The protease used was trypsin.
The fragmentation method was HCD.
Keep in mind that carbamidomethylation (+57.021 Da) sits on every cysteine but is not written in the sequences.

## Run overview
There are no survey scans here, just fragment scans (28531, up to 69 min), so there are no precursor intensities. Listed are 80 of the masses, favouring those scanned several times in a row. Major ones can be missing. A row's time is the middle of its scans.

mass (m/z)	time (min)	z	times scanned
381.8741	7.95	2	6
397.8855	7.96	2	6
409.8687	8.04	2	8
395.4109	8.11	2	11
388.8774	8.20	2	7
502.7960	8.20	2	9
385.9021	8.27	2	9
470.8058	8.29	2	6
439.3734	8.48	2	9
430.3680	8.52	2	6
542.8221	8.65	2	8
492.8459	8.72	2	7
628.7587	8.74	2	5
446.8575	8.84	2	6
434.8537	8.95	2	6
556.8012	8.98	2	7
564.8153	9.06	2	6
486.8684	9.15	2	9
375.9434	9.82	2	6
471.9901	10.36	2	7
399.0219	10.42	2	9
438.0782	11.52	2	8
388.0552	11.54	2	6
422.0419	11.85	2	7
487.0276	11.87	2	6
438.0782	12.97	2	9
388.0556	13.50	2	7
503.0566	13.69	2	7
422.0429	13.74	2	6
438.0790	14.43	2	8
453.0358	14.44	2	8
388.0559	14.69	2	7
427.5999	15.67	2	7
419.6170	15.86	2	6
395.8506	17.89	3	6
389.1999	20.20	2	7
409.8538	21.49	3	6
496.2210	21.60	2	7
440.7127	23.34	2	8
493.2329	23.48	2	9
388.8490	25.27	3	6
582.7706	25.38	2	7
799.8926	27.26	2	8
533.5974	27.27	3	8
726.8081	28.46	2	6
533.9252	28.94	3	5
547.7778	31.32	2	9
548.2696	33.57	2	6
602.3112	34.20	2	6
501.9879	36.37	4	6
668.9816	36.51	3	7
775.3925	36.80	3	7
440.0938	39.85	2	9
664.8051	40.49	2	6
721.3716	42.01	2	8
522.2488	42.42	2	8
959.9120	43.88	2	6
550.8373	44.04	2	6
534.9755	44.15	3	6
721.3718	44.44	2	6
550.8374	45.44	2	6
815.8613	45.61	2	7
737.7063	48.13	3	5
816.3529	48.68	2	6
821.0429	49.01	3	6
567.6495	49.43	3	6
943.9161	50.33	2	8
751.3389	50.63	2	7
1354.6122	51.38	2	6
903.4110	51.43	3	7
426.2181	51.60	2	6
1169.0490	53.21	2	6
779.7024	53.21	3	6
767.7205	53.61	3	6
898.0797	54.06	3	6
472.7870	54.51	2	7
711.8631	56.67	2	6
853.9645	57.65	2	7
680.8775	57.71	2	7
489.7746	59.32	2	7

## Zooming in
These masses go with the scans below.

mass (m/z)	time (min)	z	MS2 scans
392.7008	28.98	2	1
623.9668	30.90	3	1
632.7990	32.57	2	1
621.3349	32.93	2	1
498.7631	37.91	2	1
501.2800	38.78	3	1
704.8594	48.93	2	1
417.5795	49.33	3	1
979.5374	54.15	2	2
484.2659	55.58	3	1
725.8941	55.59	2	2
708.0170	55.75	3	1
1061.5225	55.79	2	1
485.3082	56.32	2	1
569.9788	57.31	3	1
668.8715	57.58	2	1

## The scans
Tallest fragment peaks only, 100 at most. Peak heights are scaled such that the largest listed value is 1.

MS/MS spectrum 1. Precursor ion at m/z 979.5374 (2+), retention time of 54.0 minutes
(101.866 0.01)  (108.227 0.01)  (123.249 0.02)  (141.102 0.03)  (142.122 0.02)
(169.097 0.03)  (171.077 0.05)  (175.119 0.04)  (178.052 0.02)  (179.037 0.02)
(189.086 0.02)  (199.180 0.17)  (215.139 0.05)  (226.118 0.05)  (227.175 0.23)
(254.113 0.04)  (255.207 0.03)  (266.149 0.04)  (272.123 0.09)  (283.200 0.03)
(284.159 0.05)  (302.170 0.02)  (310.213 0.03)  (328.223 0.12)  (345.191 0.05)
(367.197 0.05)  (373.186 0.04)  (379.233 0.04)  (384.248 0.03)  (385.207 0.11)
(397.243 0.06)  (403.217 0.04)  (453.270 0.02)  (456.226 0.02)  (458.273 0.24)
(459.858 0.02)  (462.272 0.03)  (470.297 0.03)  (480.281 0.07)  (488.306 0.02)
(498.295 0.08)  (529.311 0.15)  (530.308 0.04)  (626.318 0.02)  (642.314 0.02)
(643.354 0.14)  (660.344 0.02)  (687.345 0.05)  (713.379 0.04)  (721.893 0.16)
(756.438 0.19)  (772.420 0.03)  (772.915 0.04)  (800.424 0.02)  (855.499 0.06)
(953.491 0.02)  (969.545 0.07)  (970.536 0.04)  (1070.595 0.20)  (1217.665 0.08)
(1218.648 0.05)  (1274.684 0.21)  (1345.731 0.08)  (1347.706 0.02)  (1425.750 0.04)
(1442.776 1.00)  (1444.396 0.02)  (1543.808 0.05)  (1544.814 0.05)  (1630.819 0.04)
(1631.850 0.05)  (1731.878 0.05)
Peptide: LLTSTPAGFTNVLNAPSVR - high, 99%
Peak labels: 141.102 [int. PA-CO], 169.097 [int. PA], 171.077 [int. TS-H2O], 175.119 [y1], 189.086 [int. TS], 199.180 [a2], 215.139 [int. LT], 226.118 [int. PAG], 227.175 [b2], 266.149 [int. PSV-H2O], 284.159 [int. PSV], 302.170 [int. LTS], 310.213 [b3-H2O], 328.223 [b3], 373.186 [int. PAGF], 397.243 [b4-H2O], 403.217 [int. LTST], 458.273 [y4], 498.295 [b5-H2O], 529.311 [y5], 626.318 [y6-NH3], 643.354 [y6], 713.379 [y14-NH3^2], 721.893 [y14^2], 756.438 [y7], 772.420 [y15^2], 772.915 [y15^2 M+1], 855.499 [y8], 969.545 [y9], 970.536 [prec-H2O^2], 1070.595 [y10], 1217.665 [y11], 1274.684 [y12], 1345.731 [y13], 1425.750 [y14-NH3], 1442.776 [y14], 1543.808 [y15], 1544.814 [y15 M+1]

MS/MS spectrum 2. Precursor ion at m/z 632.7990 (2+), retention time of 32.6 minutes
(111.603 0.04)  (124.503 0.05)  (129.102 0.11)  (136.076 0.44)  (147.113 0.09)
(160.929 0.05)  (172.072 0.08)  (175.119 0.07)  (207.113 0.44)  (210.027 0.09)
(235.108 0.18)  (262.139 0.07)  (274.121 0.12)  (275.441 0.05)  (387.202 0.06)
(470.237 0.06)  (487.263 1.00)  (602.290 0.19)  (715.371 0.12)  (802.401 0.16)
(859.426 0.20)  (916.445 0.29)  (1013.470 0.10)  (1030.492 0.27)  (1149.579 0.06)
Peptide: AYNGGSLDPNTR - high, 99%
Peak labels: 136.076 [immonium Y], 172.072 [int. NG], 175.119 [y1], 207.113 [a2], 235.108 [b2], 470.237 [y4-NH3], 487.263 [y4], 602.290 [y5], 715.371 [y6], 802.401 [y7], 859.426 [y8], 916.445 [y9], 1013.470 [y10-NH3], 1030.492 [y10]

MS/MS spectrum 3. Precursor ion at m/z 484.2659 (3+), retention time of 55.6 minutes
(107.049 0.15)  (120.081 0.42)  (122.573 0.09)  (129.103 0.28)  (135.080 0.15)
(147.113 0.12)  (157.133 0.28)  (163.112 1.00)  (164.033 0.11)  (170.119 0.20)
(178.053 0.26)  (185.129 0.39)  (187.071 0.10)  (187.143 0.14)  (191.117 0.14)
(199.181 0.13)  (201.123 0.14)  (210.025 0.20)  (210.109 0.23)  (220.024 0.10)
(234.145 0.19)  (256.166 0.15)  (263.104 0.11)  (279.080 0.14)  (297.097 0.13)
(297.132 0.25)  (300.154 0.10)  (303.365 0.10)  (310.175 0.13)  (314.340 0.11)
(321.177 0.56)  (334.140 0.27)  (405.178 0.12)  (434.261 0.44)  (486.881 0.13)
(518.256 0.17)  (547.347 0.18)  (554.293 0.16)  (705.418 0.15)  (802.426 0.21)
Peptide: IAAFDLDGTLISSK - high, 99%
Peak labels: 120.081 [immonium F], 129.103 [y1-H2O], 147.113 [y1], 157.133 [a2], 185.129 [b2], 234.145 [y2], 256.166 [b3], 321.177 [y3], 334.140 [int. AFD], 405.178 [int. AAFD], 434.261 [y4], 518.256 [b5], 547.347 [y5], 705.418 [y7], 802.426 [y8-H2O]

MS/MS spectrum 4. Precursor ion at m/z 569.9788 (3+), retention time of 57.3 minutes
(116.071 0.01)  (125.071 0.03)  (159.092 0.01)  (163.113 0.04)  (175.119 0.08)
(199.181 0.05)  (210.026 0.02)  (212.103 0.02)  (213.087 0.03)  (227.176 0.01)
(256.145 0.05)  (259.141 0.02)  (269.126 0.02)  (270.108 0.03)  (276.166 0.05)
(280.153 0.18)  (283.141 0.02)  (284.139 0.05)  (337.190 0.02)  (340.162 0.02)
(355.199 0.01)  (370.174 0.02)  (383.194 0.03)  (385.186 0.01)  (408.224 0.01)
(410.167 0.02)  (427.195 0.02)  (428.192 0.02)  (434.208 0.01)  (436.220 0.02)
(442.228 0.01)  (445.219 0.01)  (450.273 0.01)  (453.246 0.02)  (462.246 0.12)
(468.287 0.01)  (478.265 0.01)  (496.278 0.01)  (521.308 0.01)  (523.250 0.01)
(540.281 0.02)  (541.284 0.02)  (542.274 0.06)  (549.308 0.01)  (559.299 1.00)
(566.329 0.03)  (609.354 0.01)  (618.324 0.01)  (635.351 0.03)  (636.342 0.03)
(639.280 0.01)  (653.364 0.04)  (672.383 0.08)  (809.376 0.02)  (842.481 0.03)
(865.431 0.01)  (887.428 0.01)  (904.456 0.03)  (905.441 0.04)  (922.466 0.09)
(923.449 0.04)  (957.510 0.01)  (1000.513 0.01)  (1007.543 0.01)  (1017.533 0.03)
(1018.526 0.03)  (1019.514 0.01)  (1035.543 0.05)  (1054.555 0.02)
Peptide: LLGPNASPDGLIPWTR as its M+1 isotope - fairly high, 90%
Peak labels: 159.092 [immonium W], 175.119 [y1], 199.181 [a2], 212.103 [int. PN], 213.087 [int. PD], 227.176 [b2], 256.145 [int. PW-CO], 259.141 [y2-NH3], 269.126 [int. GPN], 270.108 [int. PDG], 276.166 [y2], 280.153 [y4^2], 283.141 [int. PNA], 284.139 [int. PW], 340.162 [int. GPNA], 370.174 [int. PNAS], 383.194 [int. PDGL], 385.186 [int. PWT], 445.219 [y3-NH3], 462.246 [y3], 478.265 [b5-NH3], 496.278 [int. PDGLI], 541.284 [y4-H2O], 542.274 [y4-NH3], 549.308 [b6-NH3], 559.299 [y4], 566.329 [b6], 635.351 [b7-H2O], 636.342 [b7-NH3], 653.364 [b7], 672.383 [y5], 842.481 [y7], 865.431 [b9], 904.456 [b10-H2O], 905.441 [b10-NH3], 922.466 [b10], 957.510 [y8], 1017.533 [b11-H2O], 1018.526 [b11-NH3], 1035.543 [b11], 1054.555 [y9]

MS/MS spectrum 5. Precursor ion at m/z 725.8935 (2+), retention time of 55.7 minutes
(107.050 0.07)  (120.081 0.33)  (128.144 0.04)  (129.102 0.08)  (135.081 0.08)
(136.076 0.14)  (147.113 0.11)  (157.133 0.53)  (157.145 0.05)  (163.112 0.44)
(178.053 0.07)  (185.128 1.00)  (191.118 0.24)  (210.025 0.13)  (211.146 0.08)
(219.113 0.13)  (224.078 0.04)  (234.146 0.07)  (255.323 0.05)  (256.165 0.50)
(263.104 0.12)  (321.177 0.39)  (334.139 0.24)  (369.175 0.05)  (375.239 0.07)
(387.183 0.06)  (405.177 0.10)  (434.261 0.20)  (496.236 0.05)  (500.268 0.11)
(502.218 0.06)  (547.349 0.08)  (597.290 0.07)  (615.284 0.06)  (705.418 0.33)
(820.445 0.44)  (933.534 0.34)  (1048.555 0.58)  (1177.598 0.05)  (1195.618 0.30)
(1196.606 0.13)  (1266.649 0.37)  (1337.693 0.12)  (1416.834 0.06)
Same neutral mass as scan 3, in a different charge state and at about the same time. Shared peaks include that scan's b2, b3, y1, y2, y3, y4, y5 and y7.
Peptide: IAAFDLDGTLISSK - high, 99%
Peak labels: 120.081 [immonium F], 129.102 [y1-H2O], 147.113 [y1], 157.133 [a2], 185.128 [b2], 191.118 [int. AF-CO], 219.113 [int. AF], 234.146 [y2], 256.165 [b3], 263.104 [int. FD], 321.177 [y3], 334.139 [int. AFD], 405.177 [int. AAFD], 434.261 [y4], 547.349 [y5], 705.418 [y7], 820.445 [y8], 933.534 [y9], 1048.555 [y10], 1177.598 [y11-H2O], 1195.618 [y11], 1266.649 [y12], 1337.693 [y13]

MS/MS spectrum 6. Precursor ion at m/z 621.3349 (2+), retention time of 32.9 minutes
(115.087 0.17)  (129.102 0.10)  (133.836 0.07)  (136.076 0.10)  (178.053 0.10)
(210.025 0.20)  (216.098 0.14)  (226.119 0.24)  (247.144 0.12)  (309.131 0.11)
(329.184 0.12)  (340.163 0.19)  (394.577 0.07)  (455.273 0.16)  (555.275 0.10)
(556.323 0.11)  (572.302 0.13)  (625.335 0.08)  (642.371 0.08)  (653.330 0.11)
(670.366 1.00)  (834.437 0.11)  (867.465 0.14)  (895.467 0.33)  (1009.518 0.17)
Peptide: RQAVTNPQNTL - high, 99%
Peak labels: 216.098 [int. TN], 226.119 [int. PQ], 329.184 [y3-H2O], 340.163 [int. NPQ], 455.273 [b4], 555.275 [y5-NH3], 556.323 [b5], 572.302 [y5], 642.371 [a6], 653.330 [b6-NH3], 670.366 [b6], 895.467 [b8], 1009.518 [b9]

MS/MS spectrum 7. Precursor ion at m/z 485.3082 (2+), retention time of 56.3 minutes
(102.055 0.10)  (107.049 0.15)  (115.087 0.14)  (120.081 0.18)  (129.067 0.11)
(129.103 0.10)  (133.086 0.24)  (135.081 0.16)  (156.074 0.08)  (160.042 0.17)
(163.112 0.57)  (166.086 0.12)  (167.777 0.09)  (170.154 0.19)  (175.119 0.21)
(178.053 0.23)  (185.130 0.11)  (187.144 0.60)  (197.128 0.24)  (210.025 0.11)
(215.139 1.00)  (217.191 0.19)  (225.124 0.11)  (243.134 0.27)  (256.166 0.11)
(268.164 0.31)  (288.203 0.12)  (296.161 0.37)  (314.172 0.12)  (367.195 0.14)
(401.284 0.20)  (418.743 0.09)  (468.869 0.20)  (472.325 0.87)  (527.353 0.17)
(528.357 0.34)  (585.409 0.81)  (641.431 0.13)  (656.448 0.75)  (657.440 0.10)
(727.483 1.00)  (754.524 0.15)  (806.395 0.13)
Peptide: ELAALALLR - high, 99%
Peak labels: 102.055 [a1], 175.119 [y1], 185.130 [int. LA], 215.139 [a2], 225.124 [b2-H2O], 243.134 [b2], 256.166 [int. LAA], 288.203 [y2], 296.161 [b3-H2O], 314.172 [b3], 367.195 [b4-H2O], 401.284 [y3], 472.325 [y4], 585.409 [y5], 656.448 [y6], 727.483 [y7]

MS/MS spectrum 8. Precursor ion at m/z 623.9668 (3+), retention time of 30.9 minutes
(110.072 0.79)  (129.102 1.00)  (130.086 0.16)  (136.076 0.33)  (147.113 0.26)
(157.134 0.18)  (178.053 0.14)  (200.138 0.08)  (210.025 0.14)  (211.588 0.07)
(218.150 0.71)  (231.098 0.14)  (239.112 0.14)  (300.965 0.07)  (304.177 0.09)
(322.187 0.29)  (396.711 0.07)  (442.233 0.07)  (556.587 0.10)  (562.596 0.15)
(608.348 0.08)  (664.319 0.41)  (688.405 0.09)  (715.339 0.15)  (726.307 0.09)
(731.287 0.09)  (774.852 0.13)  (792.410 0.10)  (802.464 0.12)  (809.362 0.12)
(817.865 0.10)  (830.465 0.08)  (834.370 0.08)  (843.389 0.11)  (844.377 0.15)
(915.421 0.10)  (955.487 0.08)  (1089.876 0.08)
Peptide: ALHTEYEAYKTETDAK - high, 99%
Peak labels: 110.072 [immonium H], 129.102 [y1-H2O], 130.086 [y1-NH3], 136.076 [immonium Y], 147.113 [y1], 157.134 [a2], 200.138 [y2-H2O], 218.150 [y2], 231.098 [int. TE], 239.112 [int. HT], 304.177 [b3-H2O], 322.187 [b3], 396.711 [y7^2], 562.596 [y14^3], 664.319 [y6], 715.339 [b6], 774.852 [y13^2], 792.410 [y7], 817.865 [b14-H2O^2], 834.370 [y14-H2O^2], 843.389 [y14^2], 844.377 [b7], 915.421 [b8], 955.487 [y8]

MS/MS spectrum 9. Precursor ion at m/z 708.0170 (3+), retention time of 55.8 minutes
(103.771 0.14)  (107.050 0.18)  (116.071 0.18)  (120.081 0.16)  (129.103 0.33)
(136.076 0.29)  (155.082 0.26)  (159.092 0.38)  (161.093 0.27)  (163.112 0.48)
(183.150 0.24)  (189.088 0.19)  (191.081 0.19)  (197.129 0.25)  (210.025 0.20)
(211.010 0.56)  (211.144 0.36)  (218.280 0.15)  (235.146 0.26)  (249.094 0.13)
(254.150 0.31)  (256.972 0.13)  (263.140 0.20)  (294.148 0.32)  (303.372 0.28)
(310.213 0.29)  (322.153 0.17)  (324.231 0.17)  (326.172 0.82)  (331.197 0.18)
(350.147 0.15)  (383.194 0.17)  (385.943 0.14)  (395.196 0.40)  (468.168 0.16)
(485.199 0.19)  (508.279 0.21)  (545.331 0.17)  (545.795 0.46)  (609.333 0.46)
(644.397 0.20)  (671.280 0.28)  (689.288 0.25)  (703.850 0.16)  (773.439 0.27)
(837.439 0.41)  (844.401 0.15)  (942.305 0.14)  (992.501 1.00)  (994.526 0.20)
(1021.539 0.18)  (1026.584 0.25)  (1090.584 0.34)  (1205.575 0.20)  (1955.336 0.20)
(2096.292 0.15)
Peptide: STGSSTWPLDPGVEVTLTM[+15.9949]K - fairly high, 90%
Peak labels: 129.103 [y1-H2O], 159.092 [immonium W], 161.093 [a2], 189.088 [b2], 254.150 [int. PGV], 294.148 [y2], 326.172 [int. PLD], 331.197 [y3-CH4SO], 383.194 [int. LDPG], 395.196 [y3], 508.279 [y4], 545.331 [y5-CH4SO], 545.795 [y10^2], 609.333 [y5], 644.397 [y6-CH4SO], 689.288 [b7-H2O], 773.439 [y7-CH4SO], 837.439 [y7], 1026.584 [y10-CH4SO], 1090.584 [y10]

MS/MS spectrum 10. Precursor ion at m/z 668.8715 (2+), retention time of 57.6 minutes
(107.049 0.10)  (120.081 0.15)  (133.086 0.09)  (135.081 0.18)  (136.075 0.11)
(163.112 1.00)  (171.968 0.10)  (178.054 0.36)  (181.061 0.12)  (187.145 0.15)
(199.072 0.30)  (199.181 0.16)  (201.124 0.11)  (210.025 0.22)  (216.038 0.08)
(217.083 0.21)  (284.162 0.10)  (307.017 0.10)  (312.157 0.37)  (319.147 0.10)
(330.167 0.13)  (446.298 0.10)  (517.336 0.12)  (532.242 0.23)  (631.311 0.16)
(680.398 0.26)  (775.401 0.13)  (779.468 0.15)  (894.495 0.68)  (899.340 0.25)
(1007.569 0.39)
Peptide: ESIIDVYATVVK - high, 99%
Peak labels: 136.075 [immonium Y], 199.072 [b2-H2O], 201.124 [int. SI], 217.083 [b2], 312.157 [b3-H2O], 330.167 [b3], 446.298 [y4], 517.336 [y5], 680.398 [y6], 779.468 [y7], 894.495 [y8], 1007.569 [y9]

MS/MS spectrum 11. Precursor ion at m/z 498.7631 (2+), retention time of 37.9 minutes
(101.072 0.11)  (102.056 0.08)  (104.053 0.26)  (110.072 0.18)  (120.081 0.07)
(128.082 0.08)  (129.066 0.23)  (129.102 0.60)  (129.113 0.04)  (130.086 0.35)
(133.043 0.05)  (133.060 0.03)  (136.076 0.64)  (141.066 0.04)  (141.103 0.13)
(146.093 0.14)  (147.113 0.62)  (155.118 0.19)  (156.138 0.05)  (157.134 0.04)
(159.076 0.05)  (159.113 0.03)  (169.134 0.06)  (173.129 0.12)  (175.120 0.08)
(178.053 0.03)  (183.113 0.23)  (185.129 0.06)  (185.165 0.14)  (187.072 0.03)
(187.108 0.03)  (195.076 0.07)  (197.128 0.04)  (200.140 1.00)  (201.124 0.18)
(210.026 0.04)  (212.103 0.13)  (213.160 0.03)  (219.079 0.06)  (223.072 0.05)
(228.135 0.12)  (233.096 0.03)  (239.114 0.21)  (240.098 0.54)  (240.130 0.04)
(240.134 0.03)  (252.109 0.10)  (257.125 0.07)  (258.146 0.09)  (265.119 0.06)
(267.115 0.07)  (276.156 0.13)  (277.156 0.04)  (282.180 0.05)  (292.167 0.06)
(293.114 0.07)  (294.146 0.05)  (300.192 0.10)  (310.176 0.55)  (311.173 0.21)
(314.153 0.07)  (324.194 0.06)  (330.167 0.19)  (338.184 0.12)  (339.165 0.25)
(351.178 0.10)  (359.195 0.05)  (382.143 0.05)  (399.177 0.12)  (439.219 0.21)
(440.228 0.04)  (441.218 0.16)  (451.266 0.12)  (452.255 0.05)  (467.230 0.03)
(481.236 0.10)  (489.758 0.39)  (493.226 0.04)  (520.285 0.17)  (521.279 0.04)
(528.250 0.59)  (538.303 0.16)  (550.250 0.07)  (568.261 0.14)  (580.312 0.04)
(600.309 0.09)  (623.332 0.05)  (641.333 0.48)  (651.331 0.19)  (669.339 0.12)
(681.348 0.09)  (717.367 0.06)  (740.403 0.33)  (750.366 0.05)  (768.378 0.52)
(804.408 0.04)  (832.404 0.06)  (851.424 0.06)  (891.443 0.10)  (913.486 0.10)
Peptide: QQVLSMYK - high, 99%
Peak labels: 101.072 [a1], 104.053 [immonium M], 129.102 [y1-H2O], 130.086 [y1-NH3], 136.076 [immonium Y], 147.113 [y1], 173.129 [int. LS-CO], 183.113 [int. LS-H2O], 185.165 [int. VL-CO], 200.140 [int. QV-CO], 201.124 [int. LS], 213.160 [int. VL], 219.079 [int. SM], 228.135 [int. QV], 239.114 [b2-H2O], 240.098 [b2-NH3], 257.125 [b2], 282.180 [int. VLS-H2O], 292.167 [y2-H2O], 300.192 [int. VLS], 310.176 [y2], 338.184 [b3-H2O], 339.165 [b3-NH3], 382.143 [int. SMY], 441.218 [y3], 451.266 [b4-H2O], 452.255 [b4-NH3], 489.758 [prec-H2O^2], 528.250 [y4], 538.303 [b5-H2O], 641.333 [y5], 669.339 [b6-H2O], 740.403 [y6], 832.404 [b7-H2O]

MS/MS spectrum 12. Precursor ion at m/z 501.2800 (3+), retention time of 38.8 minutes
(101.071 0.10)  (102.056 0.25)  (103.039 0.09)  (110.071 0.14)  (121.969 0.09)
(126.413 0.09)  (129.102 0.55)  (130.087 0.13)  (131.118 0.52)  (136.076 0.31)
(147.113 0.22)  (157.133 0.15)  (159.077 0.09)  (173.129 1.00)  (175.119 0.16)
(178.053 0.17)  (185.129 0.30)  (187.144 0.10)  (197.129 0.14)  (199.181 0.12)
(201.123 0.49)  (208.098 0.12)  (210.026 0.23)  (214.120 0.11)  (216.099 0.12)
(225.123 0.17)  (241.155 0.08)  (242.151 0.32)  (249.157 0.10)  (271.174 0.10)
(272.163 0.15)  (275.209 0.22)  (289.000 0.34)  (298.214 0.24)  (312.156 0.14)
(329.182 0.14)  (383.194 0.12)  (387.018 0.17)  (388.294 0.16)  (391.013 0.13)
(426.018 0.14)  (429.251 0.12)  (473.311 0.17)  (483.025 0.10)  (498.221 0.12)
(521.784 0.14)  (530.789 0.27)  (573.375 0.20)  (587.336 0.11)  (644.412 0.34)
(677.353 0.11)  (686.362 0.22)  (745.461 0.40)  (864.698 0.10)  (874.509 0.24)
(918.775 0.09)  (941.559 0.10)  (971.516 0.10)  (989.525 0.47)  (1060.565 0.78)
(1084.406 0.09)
Peptide: IQSLADETANALKK - high, 99%
Peak labels: 101.071 [immonium Q], 102.056 [immonium E], 129.102 [y1-H2O], 130.087 [y1-NH3], 147.113 [y1], 225.123 [b2-NH3], 242.151 [b2], 272.163 [int. SLA], 275.209 [y2], 312.156 [b3-NH3], 329.182 [b3], 388.294 [y3], 521.784 [y10-H2O^2], 530.789 [y10^2], 573.375 [y5], 587.336 [y11^2], 644.412 [y6], 686.362 [y13-NH3^2], 745.461 [y7], 874.509 [y8], 971.516 [y9-H2O], 989.525 [y9], 1060.565 [y10]

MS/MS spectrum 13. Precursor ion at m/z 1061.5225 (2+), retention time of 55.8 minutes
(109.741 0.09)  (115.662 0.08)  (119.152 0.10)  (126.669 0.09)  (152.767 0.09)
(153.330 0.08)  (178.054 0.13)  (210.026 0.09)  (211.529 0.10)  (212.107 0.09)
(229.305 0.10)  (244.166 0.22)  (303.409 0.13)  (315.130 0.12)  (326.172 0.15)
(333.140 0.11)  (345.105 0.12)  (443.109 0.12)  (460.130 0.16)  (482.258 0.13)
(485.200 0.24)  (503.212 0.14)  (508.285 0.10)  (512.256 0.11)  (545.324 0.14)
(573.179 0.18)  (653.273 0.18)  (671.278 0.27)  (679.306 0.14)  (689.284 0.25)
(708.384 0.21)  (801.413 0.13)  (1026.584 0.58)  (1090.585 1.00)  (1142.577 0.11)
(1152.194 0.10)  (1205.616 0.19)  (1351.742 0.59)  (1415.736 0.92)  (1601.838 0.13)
Peptide: STGSSTWPLDPGVEVTLTM[+15.9949]K - fairly high, 90%
Peak labels: 315.130 [b4-H2O], 326.172 [int. PLD], 333.140 [b4], 482.258 [int. PGVEV], 503.212 [b6-H2O], 508.285 [y4], 689.284 [b7-H2O], 708.384 [y6], 801.413 [y14^2], 1026.584 [y10-CH4SO], 1090.585 [y10], 1205.616 [y11], 1351.742 [y13-CH4SO], 1415.736 [y13], 1601.838 [y14]

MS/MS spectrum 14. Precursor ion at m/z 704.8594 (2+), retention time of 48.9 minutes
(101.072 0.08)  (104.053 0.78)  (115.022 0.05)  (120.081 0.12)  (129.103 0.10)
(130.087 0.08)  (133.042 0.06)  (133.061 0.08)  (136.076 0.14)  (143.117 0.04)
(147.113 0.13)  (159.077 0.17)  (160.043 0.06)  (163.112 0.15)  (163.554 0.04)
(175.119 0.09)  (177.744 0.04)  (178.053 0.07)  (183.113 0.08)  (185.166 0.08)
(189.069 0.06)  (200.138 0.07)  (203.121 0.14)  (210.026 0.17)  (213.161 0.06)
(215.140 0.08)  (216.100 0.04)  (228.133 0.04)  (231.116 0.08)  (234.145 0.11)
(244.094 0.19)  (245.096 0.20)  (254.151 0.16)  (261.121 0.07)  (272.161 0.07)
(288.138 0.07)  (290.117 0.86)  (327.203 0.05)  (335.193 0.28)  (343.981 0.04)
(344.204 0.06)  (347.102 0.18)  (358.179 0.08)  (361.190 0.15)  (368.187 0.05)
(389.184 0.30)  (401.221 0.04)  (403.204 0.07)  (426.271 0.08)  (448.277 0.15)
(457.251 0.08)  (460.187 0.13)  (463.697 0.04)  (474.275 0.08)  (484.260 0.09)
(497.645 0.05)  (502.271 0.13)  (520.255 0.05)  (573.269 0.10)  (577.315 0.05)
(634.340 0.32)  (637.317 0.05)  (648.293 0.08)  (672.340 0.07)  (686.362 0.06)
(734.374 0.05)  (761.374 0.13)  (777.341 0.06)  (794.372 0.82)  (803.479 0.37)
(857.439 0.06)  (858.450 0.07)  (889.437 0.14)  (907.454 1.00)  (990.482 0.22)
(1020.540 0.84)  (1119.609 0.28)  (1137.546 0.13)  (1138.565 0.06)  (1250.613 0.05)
Peptide: TGMVLLCGEITSK - high, 99%
Peak labels: 104.053 [immonium M], 129.103 [y1-H2O], 130.087 [y1-NH3], 133.042 [immonium C(cam)], 147.113 [y1], 159.077 [b2], 185.166 [int. VL-CO], 189.069 [int. GM], 203.121 [int. MV-CO], 213.161 [int. VL], 215.140 [int. IT], 231.116 [int. MV], 234.145 [y2], 288.138 [int. GMV], 290.117 [b3], 335.193 [y3], 347.102 [int. CGE], 361.190 [a4], 389.184 [b4], 401.221 [int. GMVL], 448.277 [y4], 460.187 [int. LCGE], 474.275 [a5], 484.260 [b5-H2O], 502.271 [b5], 577.315 [y5], 634.340 [y6], 777.341 [y7-NH3], 794.372 [y7], 907.454 [y8], 1020.540 [y9], 1119.609 [y10]

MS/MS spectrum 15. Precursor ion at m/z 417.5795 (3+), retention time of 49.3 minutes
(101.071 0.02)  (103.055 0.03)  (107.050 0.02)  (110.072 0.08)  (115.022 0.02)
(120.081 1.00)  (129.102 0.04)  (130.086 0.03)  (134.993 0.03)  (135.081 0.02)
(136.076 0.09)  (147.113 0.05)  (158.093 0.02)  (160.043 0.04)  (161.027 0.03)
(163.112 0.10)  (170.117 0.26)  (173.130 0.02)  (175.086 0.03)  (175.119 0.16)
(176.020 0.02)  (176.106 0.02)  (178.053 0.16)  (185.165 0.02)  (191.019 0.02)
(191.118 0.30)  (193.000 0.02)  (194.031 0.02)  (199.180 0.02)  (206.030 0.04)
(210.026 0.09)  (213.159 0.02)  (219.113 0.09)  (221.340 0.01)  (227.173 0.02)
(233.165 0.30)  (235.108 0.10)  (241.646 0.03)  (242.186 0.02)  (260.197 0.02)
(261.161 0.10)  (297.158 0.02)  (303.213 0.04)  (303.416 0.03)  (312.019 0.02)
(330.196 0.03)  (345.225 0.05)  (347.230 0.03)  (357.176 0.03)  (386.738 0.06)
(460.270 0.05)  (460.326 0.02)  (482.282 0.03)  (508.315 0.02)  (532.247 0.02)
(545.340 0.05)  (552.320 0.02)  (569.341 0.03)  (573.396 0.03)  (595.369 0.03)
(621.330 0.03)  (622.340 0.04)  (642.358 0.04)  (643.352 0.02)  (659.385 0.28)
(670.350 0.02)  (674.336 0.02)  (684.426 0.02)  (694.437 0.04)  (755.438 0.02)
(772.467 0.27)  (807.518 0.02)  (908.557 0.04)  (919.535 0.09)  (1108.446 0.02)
Peptide: AFLFLNEIKR - high, 99%
Peak labels: 120.081 [immonium F], 158.093 [y1-NH3], 175.119 [y1], 191.118 [a2], 219.113 [b2], 233.165 [int. FL-CO], 242.186 [int. IK], 261.161 [int. FL], 303.213 [y2], 330.196 [y5^2], 357.176 [int. LNE], 386.738 [y6^2], 460.270 [y7^2], 545.340 [y4], 642.358 [y5-NH3], 659.385 [y5], 755.438 [y6-NH3], 772.467 [y6], 919.535 [y7]

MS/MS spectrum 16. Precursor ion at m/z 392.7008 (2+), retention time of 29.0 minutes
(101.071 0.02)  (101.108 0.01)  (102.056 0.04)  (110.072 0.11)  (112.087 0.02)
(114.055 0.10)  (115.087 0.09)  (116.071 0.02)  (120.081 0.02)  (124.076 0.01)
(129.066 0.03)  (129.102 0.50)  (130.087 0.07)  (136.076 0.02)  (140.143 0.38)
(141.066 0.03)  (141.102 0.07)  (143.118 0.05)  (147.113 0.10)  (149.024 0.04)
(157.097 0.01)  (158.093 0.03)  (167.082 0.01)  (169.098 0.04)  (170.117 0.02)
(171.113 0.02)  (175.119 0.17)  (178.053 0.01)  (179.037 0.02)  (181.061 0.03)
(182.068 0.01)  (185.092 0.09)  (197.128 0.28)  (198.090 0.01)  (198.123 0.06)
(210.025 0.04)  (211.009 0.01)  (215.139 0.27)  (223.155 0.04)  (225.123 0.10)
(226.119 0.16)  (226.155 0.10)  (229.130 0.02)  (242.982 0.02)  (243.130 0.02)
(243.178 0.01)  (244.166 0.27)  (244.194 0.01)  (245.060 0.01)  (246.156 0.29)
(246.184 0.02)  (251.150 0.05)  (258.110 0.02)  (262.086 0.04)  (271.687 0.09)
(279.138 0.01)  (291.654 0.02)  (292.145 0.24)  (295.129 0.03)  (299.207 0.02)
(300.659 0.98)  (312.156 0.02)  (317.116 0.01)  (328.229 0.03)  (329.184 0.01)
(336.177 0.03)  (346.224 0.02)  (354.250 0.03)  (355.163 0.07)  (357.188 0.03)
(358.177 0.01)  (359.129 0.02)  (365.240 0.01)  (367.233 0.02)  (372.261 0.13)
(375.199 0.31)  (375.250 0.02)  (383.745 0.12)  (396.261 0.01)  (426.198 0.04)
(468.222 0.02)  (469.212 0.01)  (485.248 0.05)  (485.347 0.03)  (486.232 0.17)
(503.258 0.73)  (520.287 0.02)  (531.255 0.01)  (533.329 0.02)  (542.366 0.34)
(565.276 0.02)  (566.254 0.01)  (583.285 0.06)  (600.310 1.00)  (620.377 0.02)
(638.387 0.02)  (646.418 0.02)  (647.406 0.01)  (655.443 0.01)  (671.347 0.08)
Peptide: [+42.0106]-AAPQEAR - high, 99%
Peak labels: 101.071 [immonium Q], 102.056 [immonium E], 112.087 [immonium R-NH3], 114.055 [b1], 141.102 [int. AP-CO], 157.097 [a2], 158.093 [y1-NH3], 167.082 [b2-H2O], 169.098 [int. AP], 175.119 [y1], 185.092 [b2], 198.123 [int. PQ-CO], 226.119 [int. PQ], 229.130 [y2-NH3], 243.130 [y4-H2O^2], 246.156 [y2], 258.110 [int. QE], 291.654 [y5-H2O^2], 292.145 [y5-NH3^2], 300.659 [y5^2], 336.177 [y6^2], 355.163 [int. PQE], 357.188 [y3-H2O], 375.199 [y3], 426.198 [int. APQE], 485.248 [y4-H2O], 486.232 [y4-NH3], 503.258 [y4], 583.285 [y5-NH3], 600.310 [y5], 671.347 [y6]
Likely co-fragmented peptide: ELGLKPK [z=2] - 147.113 [y1], 244.166 [y2], 372.261 [y3], 485.347 [y4], 542.366 [y5], 638.387 [b6]

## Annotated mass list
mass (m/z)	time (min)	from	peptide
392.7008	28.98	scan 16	[+42.0106]-AAPQEAR
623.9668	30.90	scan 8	ALHTEYEAYKTETDAK
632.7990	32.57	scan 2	AYNGGSLDPNTR
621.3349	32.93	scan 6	RQAVTNPQNTL
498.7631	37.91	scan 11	QQVLSMYK
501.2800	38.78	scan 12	IQSLADETANALKK
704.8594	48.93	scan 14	TGMVLLCGEITSK
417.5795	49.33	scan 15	AFLFLNEIKR
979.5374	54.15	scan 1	LLTSTPAGFTNVLNAPSVR
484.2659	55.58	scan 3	IAAFDLDGTLISSK
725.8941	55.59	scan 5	IAAFDLDGTLISSK
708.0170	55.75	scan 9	STGSSTWPLDPGVEVTLTM[+15.9949]K
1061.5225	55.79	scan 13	STGSSTWPLDPGVEVTLTM[+15.9949]K
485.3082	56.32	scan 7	ELAALALLR
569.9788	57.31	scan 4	LLGPNASPDGLIPWTR as its M+1 isotope
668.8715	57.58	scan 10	ESIIDVYATVVK